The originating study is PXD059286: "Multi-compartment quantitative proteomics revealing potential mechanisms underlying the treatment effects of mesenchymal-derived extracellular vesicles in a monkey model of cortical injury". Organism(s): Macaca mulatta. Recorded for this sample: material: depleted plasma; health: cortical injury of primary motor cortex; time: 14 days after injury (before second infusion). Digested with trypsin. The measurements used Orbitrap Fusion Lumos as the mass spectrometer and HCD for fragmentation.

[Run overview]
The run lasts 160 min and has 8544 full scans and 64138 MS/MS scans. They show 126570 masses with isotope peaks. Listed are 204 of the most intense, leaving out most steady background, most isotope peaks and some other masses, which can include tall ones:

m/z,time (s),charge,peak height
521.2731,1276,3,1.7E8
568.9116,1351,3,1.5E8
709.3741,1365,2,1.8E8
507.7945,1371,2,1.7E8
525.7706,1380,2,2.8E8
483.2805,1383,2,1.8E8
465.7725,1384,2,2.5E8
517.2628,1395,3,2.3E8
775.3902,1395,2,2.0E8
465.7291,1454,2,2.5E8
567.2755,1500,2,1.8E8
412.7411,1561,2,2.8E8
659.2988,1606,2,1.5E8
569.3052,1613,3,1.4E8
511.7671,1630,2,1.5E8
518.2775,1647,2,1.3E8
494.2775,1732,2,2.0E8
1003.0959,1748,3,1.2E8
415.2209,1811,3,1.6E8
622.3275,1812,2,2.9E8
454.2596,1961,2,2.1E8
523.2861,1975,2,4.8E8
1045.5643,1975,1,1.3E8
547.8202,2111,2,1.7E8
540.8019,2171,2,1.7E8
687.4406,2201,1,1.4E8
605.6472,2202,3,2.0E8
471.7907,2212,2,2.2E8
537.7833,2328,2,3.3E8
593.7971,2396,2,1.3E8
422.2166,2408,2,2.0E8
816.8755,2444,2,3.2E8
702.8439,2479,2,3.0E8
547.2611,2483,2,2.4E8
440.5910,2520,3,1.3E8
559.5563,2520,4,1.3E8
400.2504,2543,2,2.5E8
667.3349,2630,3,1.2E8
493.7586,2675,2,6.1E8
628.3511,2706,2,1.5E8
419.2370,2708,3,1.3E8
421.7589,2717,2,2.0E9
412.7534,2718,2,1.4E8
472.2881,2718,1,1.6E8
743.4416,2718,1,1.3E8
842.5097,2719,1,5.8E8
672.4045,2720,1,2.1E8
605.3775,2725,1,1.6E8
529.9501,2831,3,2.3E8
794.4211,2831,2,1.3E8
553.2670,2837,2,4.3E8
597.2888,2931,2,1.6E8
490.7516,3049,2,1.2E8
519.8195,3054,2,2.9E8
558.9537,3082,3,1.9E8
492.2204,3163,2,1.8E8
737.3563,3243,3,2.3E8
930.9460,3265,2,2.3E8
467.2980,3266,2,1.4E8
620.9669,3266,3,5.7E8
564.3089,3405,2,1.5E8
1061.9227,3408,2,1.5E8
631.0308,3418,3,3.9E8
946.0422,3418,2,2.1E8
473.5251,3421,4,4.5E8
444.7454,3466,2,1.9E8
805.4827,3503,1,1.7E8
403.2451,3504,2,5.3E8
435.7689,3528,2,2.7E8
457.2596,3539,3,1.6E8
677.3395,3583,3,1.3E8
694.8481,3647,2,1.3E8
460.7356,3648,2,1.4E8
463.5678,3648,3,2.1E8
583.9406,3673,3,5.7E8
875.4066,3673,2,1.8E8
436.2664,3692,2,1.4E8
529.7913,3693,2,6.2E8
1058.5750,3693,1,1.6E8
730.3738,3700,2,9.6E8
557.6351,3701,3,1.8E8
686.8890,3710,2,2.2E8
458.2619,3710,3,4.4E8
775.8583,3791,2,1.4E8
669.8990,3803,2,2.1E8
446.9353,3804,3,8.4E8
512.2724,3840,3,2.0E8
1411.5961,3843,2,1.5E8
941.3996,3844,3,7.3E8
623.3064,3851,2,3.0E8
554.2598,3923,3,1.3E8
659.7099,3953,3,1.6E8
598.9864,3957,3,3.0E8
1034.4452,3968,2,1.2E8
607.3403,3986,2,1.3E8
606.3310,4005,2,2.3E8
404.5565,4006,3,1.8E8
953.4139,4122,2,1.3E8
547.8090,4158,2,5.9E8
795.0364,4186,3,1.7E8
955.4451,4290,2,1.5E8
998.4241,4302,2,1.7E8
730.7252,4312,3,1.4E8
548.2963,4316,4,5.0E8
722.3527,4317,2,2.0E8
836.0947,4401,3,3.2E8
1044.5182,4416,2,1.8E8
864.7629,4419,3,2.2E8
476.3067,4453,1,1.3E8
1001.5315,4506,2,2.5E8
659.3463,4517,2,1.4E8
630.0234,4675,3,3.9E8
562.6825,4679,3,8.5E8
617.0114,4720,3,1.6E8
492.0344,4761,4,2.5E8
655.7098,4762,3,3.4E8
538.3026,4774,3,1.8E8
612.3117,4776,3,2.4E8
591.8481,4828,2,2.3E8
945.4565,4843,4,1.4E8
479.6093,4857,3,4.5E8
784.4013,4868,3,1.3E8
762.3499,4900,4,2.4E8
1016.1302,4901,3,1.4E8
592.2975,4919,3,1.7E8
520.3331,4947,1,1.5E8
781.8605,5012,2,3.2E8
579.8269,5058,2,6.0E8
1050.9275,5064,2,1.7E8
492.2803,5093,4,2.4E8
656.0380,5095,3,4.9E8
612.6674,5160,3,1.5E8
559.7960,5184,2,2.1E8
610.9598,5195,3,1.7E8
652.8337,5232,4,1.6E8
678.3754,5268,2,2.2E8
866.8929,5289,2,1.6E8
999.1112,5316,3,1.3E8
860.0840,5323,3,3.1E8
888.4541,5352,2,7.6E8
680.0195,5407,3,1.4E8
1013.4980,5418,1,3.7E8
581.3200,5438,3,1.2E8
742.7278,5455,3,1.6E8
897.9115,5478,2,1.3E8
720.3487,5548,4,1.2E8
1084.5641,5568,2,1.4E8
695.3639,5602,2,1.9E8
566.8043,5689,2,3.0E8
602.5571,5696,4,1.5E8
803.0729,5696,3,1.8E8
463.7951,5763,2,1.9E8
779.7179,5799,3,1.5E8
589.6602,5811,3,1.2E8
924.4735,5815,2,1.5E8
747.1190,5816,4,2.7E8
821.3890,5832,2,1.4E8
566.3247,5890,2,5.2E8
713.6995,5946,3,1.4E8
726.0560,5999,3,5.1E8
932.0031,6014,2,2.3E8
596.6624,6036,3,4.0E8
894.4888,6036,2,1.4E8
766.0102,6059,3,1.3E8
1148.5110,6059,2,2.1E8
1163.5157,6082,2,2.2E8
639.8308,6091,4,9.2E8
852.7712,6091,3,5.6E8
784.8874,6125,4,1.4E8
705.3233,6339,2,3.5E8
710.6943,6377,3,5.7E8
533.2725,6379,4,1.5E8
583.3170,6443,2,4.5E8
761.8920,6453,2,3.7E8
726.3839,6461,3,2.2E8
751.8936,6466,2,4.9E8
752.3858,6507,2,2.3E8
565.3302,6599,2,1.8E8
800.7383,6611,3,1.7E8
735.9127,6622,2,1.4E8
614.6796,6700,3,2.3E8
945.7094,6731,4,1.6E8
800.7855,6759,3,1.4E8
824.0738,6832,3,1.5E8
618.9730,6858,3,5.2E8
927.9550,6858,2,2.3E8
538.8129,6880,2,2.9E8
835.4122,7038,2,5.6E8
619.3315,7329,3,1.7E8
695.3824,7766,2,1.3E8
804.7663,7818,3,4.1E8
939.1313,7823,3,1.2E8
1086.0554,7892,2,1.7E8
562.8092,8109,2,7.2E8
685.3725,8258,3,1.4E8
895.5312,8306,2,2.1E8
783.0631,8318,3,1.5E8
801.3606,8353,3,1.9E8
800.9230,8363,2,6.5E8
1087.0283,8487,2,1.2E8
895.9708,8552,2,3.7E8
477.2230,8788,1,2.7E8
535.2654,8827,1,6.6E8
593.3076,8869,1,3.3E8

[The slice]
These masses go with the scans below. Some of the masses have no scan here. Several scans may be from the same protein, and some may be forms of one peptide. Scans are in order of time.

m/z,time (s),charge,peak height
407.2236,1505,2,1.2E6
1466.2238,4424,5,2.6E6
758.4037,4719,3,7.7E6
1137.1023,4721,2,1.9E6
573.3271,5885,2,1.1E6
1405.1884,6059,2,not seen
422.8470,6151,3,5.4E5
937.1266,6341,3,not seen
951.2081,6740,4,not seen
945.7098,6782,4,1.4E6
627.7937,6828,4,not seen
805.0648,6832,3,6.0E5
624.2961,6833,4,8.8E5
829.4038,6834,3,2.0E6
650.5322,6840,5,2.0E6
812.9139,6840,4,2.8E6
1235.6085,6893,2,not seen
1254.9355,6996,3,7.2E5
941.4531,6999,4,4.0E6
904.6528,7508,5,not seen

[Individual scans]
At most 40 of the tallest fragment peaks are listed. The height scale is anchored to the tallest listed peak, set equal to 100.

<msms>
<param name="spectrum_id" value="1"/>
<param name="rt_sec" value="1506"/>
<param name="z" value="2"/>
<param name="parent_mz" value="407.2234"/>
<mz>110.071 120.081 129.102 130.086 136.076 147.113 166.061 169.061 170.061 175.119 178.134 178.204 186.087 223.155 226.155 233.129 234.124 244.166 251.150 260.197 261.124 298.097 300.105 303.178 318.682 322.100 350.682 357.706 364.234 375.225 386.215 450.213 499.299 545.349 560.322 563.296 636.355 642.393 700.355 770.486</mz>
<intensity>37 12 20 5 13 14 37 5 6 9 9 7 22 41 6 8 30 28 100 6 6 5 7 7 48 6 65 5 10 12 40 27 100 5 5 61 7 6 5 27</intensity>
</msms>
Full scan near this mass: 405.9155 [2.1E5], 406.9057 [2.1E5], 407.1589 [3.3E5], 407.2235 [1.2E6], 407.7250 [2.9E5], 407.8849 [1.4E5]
Top hit: LHIM[Oxidation]AGR (firm, 98%)
Source protein: Hemopexin (EGK_06541, G7NE15)
Fragment annotation:
m/z 175.119: y1
m/z 303.178: y3
m/z 450.213: y4
m/z 563.296: y5
m/z 700.355: y6
m/z 350.682: y6^2
m/z 251.150: b2
m/z 364.234: b3
m/z 386.215: y4-CH4SO
m/z 499.299: y5-CH4SO
m/z 636.355: y6-CH4SO
m/z 318.682: y6-CH4SO^2
m/z 223.155: a2
m/z 375.225: precursor-CH4SO^2
m/z 261.124: int(IM[Oxidation])
m/z 110.071: Imm-H

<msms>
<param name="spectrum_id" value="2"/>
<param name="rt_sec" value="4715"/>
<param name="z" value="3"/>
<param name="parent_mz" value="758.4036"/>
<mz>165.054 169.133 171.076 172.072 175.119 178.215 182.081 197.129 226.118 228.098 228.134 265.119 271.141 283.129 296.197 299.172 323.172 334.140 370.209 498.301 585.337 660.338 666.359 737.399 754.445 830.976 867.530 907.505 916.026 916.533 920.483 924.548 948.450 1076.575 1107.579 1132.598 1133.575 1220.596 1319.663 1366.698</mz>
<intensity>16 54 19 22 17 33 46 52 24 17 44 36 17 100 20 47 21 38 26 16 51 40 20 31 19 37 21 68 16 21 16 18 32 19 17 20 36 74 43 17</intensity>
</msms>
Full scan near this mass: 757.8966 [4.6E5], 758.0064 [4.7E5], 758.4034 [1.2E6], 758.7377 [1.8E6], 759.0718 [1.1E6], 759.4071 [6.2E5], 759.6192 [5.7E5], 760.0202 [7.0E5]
Top hit: LNAAKSPPQPQKVTSLLGC[Carbamidomethyl]TY (firm, 99%)
Source protein: Hemopexin (EGK_06541, G7NE15)
Fragment annotation:
m/z 182.081: y1
m/z 283.129: y2
m/z 1366.698: y12
m/z 228.134: b2
m/z 299.172: b3
m/z 370.209: b4
m/z 498.301: b5
m/z 585.337: b6
m/z 907.505: b9
m/z 1132.598: b11
m/z 830.976: b16^2
m/z 916.026: b18^2
m/z 265.119: y2-H2O
m/z 226.118: int(PQ)
m/z 323.172: int(PPQ)
m/z 916.533: b18^2 iso1

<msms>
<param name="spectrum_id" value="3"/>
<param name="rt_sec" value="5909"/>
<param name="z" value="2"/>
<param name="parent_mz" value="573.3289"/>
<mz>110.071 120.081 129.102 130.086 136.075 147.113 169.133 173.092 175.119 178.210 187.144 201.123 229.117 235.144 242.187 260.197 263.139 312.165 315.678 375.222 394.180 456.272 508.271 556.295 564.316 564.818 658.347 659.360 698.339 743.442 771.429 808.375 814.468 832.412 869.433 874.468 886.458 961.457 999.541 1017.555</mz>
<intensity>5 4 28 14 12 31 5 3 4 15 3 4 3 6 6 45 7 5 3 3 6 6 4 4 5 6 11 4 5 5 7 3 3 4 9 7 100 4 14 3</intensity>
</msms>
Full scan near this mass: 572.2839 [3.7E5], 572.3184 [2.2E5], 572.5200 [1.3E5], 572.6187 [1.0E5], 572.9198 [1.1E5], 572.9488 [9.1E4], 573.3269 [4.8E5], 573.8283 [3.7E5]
Top hit: RLWW[Oxidation]LDLK (fair, 70%)
Source protein: Hemopexin (EGK_06541, G7NE15), if the peptide is right
Fragment annotation:
m/z 147.113: y1
m/z 260.197: y2
m/z 375.222: y3
m/z 456.272: b3
m/z 658.347: b4
m/z 771.429: b5
m/z 886.458: b6
m/z 999.541: b7
m/z 129.102: y1-H2O
m/z 130.086: y1-NH3
m/z 242.187: y2-H2O
m/z 869.433: b6-NH3
m/z 564.316: precursor-H2O^2
m/z 564.818: precursor-NH3^2
m/z 201.123: int(LD-CO)
m/z 229.117: int(LD)

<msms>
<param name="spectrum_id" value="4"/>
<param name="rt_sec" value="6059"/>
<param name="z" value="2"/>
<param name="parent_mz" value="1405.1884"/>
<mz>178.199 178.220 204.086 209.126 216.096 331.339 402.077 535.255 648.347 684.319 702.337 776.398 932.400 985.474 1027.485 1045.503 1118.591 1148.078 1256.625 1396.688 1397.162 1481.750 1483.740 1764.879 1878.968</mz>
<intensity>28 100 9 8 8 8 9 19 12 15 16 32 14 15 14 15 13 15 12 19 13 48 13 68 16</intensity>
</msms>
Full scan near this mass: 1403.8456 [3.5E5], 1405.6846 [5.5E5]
Top hit: SGAQATWTELPWPHEKVDGALC[Carbamidomethyl]VEK (good, 90%)
Source protein: Hemopexin (EGK_06541, G7NE15)
Fragment annotation:
m/z 535.255: y4
m/z 648.347: y5
m/z 776.398: y7
m/z 1118.591: y10
m/z 1481.750: y13
m/z 1764.879: y15
m/z 216.096: b3
m/z 932.400: b9
m/z 1045.503: b10
m/z 684.319: b7-H2O
m/z 1027.485: b10-H2O
m/z 1396.688: precursor-NH3^2

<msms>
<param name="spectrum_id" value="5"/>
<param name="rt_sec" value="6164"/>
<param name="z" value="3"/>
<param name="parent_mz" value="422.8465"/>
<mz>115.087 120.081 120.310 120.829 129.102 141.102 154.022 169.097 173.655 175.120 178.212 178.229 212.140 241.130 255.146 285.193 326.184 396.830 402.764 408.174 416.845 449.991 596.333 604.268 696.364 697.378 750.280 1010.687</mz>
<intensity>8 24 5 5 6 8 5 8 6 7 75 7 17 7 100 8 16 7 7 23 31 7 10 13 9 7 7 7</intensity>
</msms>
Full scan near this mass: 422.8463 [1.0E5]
Top hit: no peptide assigned

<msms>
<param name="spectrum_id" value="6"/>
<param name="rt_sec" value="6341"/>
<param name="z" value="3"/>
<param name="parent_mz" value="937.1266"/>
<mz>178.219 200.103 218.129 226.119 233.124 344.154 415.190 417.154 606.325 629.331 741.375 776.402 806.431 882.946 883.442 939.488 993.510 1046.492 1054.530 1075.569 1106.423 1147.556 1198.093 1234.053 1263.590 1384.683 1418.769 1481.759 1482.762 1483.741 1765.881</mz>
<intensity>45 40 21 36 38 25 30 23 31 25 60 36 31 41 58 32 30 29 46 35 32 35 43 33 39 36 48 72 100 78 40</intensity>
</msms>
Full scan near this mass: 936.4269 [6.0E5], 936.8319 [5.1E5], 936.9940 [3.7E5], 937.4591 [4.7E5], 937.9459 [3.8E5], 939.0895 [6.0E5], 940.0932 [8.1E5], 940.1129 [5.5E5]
Top hit: SGAQATWTELPWPHEKVDGALC[Carbamidomethyl]VEK (good, 90%)
Source protein: Hemopexin (EGK_06541, G7NE15)
Fragment annotation:
m/z 776.402: y7
m/z 1384.683: y12
m/z 1481.759: y13
m/z 741.375: y13^2
m/z 882.946: y15^2
m/z 939.488: y16^2
m/z 1054.530: y18^2
m/z 1147.556: y19^2
m/z 1198.093: y20^2
m/z 344.154: b4
m/z 415.190: b5
m/z 883.442: y15^2 iso1
m/z 1482.762: y13 iso1

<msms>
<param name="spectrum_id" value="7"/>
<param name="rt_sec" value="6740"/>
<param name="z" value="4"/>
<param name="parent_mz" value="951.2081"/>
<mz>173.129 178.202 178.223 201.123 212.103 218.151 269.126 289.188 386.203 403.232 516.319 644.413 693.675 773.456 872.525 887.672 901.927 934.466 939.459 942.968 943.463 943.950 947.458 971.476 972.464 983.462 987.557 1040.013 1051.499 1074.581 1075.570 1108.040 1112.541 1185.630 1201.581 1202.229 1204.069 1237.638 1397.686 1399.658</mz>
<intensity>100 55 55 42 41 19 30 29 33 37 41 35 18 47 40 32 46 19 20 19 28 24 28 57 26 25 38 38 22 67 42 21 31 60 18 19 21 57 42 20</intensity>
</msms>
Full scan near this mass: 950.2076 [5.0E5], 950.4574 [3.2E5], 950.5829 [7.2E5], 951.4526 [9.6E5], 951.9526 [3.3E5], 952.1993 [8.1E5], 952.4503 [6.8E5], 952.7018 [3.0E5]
Top hit: not identified

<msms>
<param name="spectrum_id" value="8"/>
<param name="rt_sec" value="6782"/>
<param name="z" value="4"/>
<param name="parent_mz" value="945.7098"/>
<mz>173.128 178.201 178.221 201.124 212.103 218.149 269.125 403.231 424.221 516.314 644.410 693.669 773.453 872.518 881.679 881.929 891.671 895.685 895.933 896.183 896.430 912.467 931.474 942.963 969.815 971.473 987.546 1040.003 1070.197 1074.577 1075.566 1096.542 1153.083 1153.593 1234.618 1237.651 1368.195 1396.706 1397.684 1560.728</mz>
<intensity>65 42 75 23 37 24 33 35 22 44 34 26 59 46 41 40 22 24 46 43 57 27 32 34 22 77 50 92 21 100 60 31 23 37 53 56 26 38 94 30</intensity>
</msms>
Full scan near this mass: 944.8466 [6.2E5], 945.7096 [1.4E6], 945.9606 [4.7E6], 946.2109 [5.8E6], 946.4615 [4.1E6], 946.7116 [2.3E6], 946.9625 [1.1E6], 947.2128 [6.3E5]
Top hit: SLGPNSC[Carbamidomethyl]SANGPGLYLIHGPNLYC[Carbamidomethyl]YSDVEKLNAAK (firm, 99%)
Source protein: Hemopexin (EGK_06541, G7NE15)
Fragment annotation:
m/z 218.149: y2
m/z 403.231: y4
m/z 516.314: y5
m/z 644.410: y6
m/z 773.453: y7
m/z 872.518: y8
m/z 987.546: y9
m/z 1074.577: y10
m/z 1237.651: y11
m/z 1397.684: y12
m/z 1560.728: y13
m/z 942.963: y16^2
m/z 971.473: y17^2
m/z 1040.003: y18^2
m/z 693.669: y18^3
m/z 1096.542: y19^2
m/z 1153.083: y20^2
m/z 1234.618: y21^2
m/z 1368.195: y24^2
m/z 912.467: y24^3
m/z 1396.706: y25^2
m/z 931.474: y25^3
m/z 895.685: y33^4
m/z 201.124: b2
m/z 173.128: a2
m/z 212.103: int(PN)
m/z 269.125: int(GPN)
m/z 895.933: y33^4 iso1
m/z 896.183: y33^4 iso2
m/z 896.430: y33^4 iso3
m/z 1153.593: y20^2 iso1

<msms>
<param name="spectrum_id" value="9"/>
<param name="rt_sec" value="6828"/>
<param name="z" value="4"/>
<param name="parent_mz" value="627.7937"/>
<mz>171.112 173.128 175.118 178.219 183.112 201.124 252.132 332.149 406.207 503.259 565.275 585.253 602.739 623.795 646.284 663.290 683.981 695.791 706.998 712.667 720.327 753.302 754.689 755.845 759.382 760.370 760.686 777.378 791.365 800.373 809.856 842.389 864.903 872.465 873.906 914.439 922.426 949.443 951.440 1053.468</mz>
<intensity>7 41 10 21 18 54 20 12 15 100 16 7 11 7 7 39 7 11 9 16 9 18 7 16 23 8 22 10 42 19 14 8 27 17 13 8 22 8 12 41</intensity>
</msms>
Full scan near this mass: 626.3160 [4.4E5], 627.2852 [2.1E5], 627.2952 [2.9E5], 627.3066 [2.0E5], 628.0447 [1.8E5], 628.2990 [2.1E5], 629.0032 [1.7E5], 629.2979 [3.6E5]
Top hit: EVGSPHGIILDSVDAAFVC[Carbamidomethyl]PGSSR with a calcium ion in place of two protons (+37.947 Da) (unlocalised) (good, 90%)
Source protein: Hemopexin (EGK_06541, G7NE15)
Fragment annotation:
m/z 175.118: y1
m/z 406.207: y4
m/z 503.259: y5
m/z 252.132: y5^2
m/z 663.290: y6
m/z 332.149: y6^2
m/z 602.739: y11^2
m/z 695.791: y13^2
m/z 753.302: y14^2
m/z 809.856: y15^2
m/z 951.440: y18^2
m/z 712.667: y20^3
m/z 760.686: y22^3
m/z 800.373: b16^2
m/z 873.906: b17^2
m/z 759.382: b8-H2O
m/z 872.465: b9-H2O
m/z 720.327: b14-H2O^2
m/z 755.845: b15-H2O^2
m/z 791.365: b16-H2O^2
m/z 864.903: b17-H2O^2
m/z 914.439: b18-H2O^2
m/z 201.124: a2
m/z 171.112: int(GI)

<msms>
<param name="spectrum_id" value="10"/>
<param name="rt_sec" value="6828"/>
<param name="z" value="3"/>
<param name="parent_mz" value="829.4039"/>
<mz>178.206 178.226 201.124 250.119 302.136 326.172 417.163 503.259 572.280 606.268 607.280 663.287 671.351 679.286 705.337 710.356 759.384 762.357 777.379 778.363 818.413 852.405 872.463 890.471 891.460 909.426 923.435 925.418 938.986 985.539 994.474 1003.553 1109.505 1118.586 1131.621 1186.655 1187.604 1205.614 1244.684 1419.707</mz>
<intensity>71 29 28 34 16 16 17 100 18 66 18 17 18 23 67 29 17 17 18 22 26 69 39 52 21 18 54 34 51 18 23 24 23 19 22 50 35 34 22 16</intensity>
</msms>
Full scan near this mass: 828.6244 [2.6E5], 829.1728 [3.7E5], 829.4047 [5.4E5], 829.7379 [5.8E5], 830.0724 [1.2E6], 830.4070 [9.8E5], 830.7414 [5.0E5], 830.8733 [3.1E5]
Top hit: not identified

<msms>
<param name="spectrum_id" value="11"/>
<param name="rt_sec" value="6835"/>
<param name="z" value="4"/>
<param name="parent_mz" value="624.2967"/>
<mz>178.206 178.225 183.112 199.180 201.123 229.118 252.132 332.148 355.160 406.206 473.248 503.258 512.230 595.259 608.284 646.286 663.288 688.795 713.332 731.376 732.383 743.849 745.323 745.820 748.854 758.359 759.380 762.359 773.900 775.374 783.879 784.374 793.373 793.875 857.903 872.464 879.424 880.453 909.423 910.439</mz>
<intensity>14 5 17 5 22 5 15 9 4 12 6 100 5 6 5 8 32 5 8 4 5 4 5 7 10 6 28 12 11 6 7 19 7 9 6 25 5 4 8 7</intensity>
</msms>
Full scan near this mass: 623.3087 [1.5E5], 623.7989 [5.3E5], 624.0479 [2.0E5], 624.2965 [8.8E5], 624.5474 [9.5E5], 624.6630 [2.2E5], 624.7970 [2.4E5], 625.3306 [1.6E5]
Top hit: EVGSPHGIILDSVDAAFVC[Carbamidomethyl]PGSSR with an aluminium ion in place of three protons (+23.958 Da) (unlocalised) (tentative, 40%)
Source protein: Hemopexin (EGK_06541, G7NE15), if the peptide is right
Fragment annotation:
m/z 406.206: y4
m/z 503.258: y5
m/z 252.132: y5^2
m/z 663.288: y6
m/z 332.148: y6^2
m/z 762.359: y7
m/z 909.423: y8
m/z 688.795: y13^2
m/z 229.118: b2
m/z 793.373: b16^2
m/z 745.323: y7-NH3
m/z 355.160: b4-H2O
m/z 759.380: b8-H2O
m/z 872.464: b9-H2O
m/z 713.332: b14-H2O^2
m/z 748.854: b15-H2O^2
m/z 784.374: b16-H2O^2
m/z 857.903: b17-H2O^2
m/z 201.123: a2
m/z 793.875: b16^2 iso1

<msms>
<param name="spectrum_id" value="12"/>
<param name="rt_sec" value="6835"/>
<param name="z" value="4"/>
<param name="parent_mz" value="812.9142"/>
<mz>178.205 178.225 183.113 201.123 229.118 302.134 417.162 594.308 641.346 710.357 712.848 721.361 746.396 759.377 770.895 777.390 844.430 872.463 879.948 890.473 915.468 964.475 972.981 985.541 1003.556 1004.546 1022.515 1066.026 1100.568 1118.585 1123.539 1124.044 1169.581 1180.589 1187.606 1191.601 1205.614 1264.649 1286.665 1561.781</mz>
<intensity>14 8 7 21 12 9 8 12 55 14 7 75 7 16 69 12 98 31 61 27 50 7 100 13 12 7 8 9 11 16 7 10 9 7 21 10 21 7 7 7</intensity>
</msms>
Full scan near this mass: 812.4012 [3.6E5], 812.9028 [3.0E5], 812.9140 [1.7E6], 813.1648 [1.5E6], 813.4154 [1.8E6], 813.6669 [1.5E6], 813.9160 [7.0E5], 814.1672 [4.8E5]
Relative to scan 9, this peptide measures about 740.48 Da heavier. Shifted by that mass, divided by the ion's charge: scan 9's y11^2 to 972.981 (y18^2 here), y13^2 to 1066.026 (y20^2 here), y14^2 to 1123.539 (y21^2 here).
Top hit: EVGSPHGIILDSVDAAFVC[Carbamidomethyl]PGSSRLHIMAGR (good, 90%)
Source protein: Hemopexin (EGK_06541, G7NE15)
Fragment annotation:
m/z 641.346: y12^2
m/z 721.361: y13^2
m/z 770.895: y14^2
m/z 844.430: y15^2
m/z 879.948: y16^2
m/z 915.468: y17^2
m/z 972.981: y18^2
m/z 1022.515: y19^2
m/z 1066.026: y20^2
m/z 1123.539: y21^2
m/z 229.118: b2
m/z 777.390: b8
m/z 890.473: b9
m/z 1003.556: b10
m/z 1118.585: b11
m/z 1205.614: b12
m/z 710.357: b14^2
m/z 1561.781: b16
m/z 1264.649: y12-NH3
m/z 712.848: y13-NH3^2
m/z 964.475: y18-NH3^2
m/z 759.377: b8-H2O
m/z 872.463: b9-H2O
m/z 985.541: b10-H2O
m/z 1100.568: b11-H2O
m/z 1187.606: b12-H2O
m/z 594.308: b12-H2O^2
m/z 1286.665: b13-H2O
m/z 201.123: a2
m/z 302.134: int(DSV)
m/z 417.162: int(DSVD)
m/z 1124.044: y21^2 iso1

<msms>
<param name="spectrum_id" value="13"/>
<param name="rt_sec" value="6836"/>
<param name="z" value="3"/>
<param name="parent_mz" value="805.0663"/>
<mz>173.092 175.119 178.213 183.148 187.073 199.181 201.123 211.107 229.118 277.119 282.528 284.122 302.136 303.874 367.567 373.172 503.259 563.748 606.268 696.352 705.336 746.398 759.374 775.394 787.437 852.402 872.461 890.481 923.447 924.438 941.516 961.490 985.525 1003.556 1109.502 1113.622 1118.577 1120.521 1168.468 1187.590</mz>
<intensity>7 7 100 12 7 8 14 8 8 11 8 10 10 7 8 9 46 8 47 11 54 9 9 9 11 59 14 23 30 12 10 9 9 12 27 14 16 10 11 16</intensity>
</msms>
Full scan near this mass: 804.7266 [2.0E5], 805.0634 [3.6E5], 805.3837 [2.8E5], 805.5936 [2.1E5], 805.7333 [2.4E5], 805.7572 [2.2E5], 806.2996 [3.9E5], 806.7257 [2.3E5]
Relative to scan 12, the neutral mass is about 835.45 Da lighter. Shared peaks include scan 12's b2, b9, b10 and b11.
Top hit: EVGSPHGIILDSVDAAFVCPGSSR (firm, 99%)
Source protein: Hemopexin (EGK_06541, G7NE15)
Fragment annotation:
m/z 175.119: y1
m/z 503.259: y5
m/z 606.268: y6
m/z 705.336: y7
m/z 852.402: y8
m/z 923.447: y9
m/z 1109.502: y11
m/z 229.118: b2
m/z 373.172: b4
m/z 890.481: b9
m/z 1003.556: b10
m/z 1118.577: b11
m/z 211.107: b2-H2O
m/z 759.374: b8-H2O
m/z 872.461: b9-H2O
m/z 201.123: a2
m/z 187.073: int(DA)
m/z 284.122: int(DSV-H2O)
m/z 302.136: int(DSV)

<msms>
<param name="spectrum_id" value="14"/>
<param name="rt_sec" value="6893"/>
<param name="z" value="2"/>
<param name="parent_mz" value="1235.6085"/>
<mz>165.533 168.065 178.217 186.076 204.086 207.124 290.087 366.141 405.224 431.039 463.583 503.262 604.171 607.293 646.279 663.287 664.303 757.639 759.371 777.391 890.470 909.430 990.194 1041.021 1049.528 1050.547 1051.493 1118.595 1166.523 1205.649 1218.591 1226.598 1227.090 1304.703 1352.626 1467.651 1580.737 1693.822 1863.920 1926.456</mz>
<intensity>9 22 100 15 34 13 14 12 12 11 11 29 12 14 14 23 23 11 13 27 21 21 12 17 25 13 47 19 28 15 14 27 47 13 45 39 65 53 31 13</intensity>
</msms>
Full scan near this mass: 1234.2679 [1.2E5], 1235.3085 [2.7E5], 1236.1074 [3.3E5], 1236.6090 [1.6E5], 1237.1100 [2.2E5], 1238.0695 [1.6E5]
Against scan 13, this peptide measures about 57.03 Da heavier. The peaks in common include that scan's b9, b11 and y5. Moved by the same mass: that scan's y6 to 663.287, y8 to 909.430, y11 to 1166.523.
Top hit: EVGSPHGIILDSVDAAFVC[Carbamidomethyl]PGSSR (firm, 99%)
Source protein: Hemopexin (EGK_06541, G7NE15)
Fragment annotation:
m/z 503.262: y5
m/z 663.287: y6
m/z 909.430: y8
m/z 1051.493: y10
m/z 1166.523: y11
m/z 1352.626: y13
m/z 1467.651: y14
m/z 1580.737: y15
m/z 1693.822: y16
m/z 1863.920: y18
m/z 1049.528: y20^2
m/z 607.293: b6
m/z 664.303: b7
m/z 777.391: b8
m/z 890.470: b9
m/z 1118.595: b11
m/z 1304.703: b13
m/z 1041.021: y20-NH3^2
m/z 759.371: b8-H2O
m/z 1226.598: precursor-H2O^2
m/z 1227.090: precursor-NH3^2
m/z 405.224: int(PHGI)

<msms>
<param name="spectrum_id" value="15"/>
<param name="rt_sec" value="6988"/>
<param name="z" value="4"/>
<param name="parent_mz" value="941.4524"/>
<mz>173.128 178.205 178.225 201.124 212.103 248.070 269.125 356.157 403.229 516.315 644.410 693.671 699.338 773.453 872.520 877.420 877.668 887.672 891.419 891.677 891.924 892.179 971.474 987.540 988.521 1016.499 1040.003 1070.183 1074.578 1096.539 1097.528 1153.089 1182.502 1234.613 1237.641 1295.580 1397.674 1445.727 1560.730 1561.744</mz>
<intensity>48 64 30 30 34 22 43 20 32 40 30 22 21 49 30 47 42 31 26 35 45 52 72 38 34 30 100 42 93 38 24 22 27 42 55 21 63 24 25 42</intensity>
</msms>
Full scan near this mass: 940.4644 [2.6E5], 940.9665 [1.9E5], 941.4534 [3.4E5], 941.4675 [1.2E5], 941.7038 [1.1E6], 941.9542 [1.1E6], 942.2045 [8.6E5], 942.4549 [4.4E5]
Top hit: SLGPNSC[Carbamidomethyl]SAN[Ammonia-loss]GPGLYLIHGPNLYC[Carbamidomethyl]YSDVEKLNAAK (speculative, 35%); alternatively SLGPN[Ammonia-loss]SC[Carbamidomethyl]SANGPGLYLIHGPNLYC[Carbamidomethyl]YSDVEKLNAAK (speculative, 35%)
Source protein: Hemopexin (EGK_06541, G7NE15), if the peptide is right
Fragment annotation (first sequence):
m/z 403.229: y4
m/z 516.315: y5
m/z 644.410: y6
m/z 773.453: y7
m/z 872.520: y8
m/z 987.540: y9
m/z 1074.578: y10
m/z 1237.641: y11
m/z 1397.674: y12
m/z 699.338: y12^2
m/z 1560.730: y13
m/z 971.474: y17^2
m/z 1040.003: y18^2
m/z 693.671: y18^3
m/z 1096.539: y19^2
m/z 1153.089: y20^2
m/z 1234.613: y21^2
m/z 1016.499: y28^3
m/z 891.419: y33^4
m/z 201.124: b2
m/z 1295.580: b14
m/z 173.128: a2
m/z 212.103: int(PN)
m/z 248.070: int(SC[Carbamidomethyl])
m/z 269.125: int(GPN)
m/z 356.157: int(GPNS)
m/z 891.677: y33^4 iso1
m/z 891.924: y33^4 iso2
m/z 892.179: y33^4 iso3
m/z 1561.744: y13 iso1

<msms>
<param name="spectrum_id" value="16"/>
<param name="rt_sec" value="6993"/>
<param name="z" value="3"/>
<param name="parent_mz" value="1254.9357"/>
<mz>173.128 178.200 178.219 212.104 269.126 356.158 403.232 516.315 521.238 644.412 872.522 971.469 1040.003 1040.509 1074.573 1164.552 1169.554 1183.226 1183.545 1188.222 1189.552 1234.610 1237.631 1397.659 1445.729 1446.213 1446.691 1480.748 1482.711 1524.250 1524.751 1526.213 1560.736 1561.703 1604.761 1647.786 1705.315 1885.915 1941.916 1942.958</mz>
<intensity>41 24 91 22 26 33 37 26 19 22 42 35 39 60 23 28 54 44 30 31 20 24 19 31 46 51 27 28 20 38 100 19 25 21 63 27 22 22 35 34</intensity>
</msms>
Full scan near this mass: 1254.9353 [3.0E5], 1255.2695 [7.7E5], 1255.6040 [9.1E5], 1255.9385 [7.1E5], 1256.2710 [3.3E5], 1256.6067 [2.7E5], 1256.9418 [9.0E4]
Top hit: SLGPNSC[Carbamidomethyl]SAN[Ammonia-loss]GPGLYLIHGPNLYC[Carbamidomethyl]YSDVEKLNAAK (speculative, 35%)
Source protein: Hemopexin (EGK_06541, G7NE15), if the peptide is right
Fragment annotation:
m/z 403.232: y4
m/z 516.315: y5
m/z 644.412: y6
m/z 872.522: y8
m/z 1074.573: y10
m/z 1237.631: y11
m/z 1397.659: y12
m/z 1560.736: y13
m/z 1941.916: y17
m/z 971.469: y17^2
m/z 1040.003: y18^2
m/z 1234.610: y21^2
m/z 1480.748: y27^2
m/z 1524.250: y28^2
m/z 1647.786: y30^2
m/z 1188.222: y33^3
m/z 1183.545: b23^2
m/z 173.128: a2
m/z 212.104: int(GPG)
m/z 269.126: int(GPN)
m/z 356.158: int(GPNS)
m/z 1040.509: y18^2 iso1
m/z 1524.751: y28^2 iso1

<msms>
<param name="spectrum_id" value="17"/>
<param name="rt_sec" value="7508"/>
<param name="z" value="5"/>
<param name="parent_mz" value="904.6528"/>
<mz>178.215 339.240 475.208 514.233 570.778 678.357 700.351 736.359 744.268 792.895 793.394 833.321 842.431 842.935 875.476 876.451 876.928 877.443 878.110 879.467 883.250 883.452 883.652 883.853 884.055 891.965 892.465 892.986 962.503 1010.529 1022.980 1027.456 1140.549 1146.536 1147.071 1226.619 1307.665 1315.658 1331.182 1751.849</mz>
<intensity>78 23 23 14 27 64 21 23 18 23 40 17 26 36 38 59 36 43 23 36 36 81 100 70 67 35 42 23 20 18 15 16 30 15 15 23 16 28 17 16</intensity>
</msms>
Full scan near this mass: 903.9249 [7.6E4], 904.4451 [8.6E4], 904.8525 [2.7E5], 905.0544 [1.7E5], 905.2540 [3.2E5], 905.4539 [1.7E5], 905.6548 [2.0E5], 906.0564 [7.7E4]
Top hit: no confident match

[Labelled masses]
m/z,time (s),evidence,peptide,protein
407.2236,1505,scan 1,LHIM[Oxidation]AGR,Hemopexin (G7NE15)
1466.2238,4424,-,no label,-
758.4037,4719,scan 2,LNAAKSPPQPQKVTSLLGC[Carbamidomethyl]TY,Hemopexin (G7NE15)
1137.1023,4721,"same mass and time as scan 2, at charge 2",LNAAKSPPQPQKVTSLLGC[Carbamidomethyl]TY,Hemopexin (G7NE15)
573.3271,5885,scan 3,RLWW[Oxidation]LDLK (uncertain),"Hemopexin (G7NE15), if the peptide is right"
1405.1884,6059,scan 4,SGAQATWTELPWPHEKVDGALC[Carbamidomethyl]VEK,Hemopexin (G7NE15)
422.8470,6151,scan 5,no label,-
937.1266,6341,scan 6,SGAQATWTELPWPHEKVDGALC[Carbamidomethyl]VEK,Hemopexin (G7NE15)
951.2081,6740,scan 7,no label,-
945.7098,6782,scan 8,SLGPNSC[Carbamidomethyl]SANGPGLYLIHGPNLYC[Carbamidomethyl]YSDVEKLNAAK,Hemopexin (G7NE15)
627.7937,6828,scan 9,"EVGSPHGIILDSVDAAFVC[Carbamidomethyl]PGSSR plus a calcium ion in place of two protons (+37.947 Da), site not determined",Hemopexin (G7NE15)
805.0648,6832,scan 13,EVGSPHGIILDSVDAAFVCPGSSR,Hemopexin (G7NE15)
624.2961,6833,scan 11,"EVGSPHGIILDSVDAAFVC[Carbamidomethyl]PGSSR plus an aluminium ion in place of three protons (+23.958 Da), site not determined (only a guess)","Hemopexin (G7NE15), if the peptide is right"
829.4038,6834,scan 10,no label,-
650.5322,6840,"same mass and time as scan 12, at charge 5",EVGSPHGIILDSVDAAFVC[Carbamidomethyl]PGSSRLHIMAGR,Hemopexin (G7NE15)
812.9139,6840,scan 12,EVGSPHGIILDSVDAAFVC[Carbamidomethyl]PGSSRLHIMAGR,Hemopexin (G7NE15)
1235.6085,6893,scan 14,EVGSPHGIILDSVDAAFVC[Carbamidomethyl]PGSSR,Hemopexin (G7NE15)
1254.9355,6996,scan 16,SLGPNSC[Carbamidomethyl]SAN[Ammonia-loss]GPGLYLIHGPNLYC[Carbamidomethyl]YSDVEKLNAAK (only a guess),"Hemopexin (G7NE15), if the peptide is right"
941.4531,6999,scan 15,SLGPNSC[Carbamidomethyl]SAN[Ammonia-loss]GPGLYLIHGPNLYC[Carbamidomethyl]YSDVEKLNAAK (only a guess),"Hemopexin (G7NE15), if the peptide is right"
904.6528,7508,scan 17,no label,-

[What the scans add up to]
- Scans 1, 2, 4, 6, 8, 9, 12, 13 and 14: 6 peptides of Hemopexin (EGK_06541, G7NE15). These scans cover residues 348-378 and 387-462 of its 462 residues. Scans 3, 11, 15 and 16 may belong here too.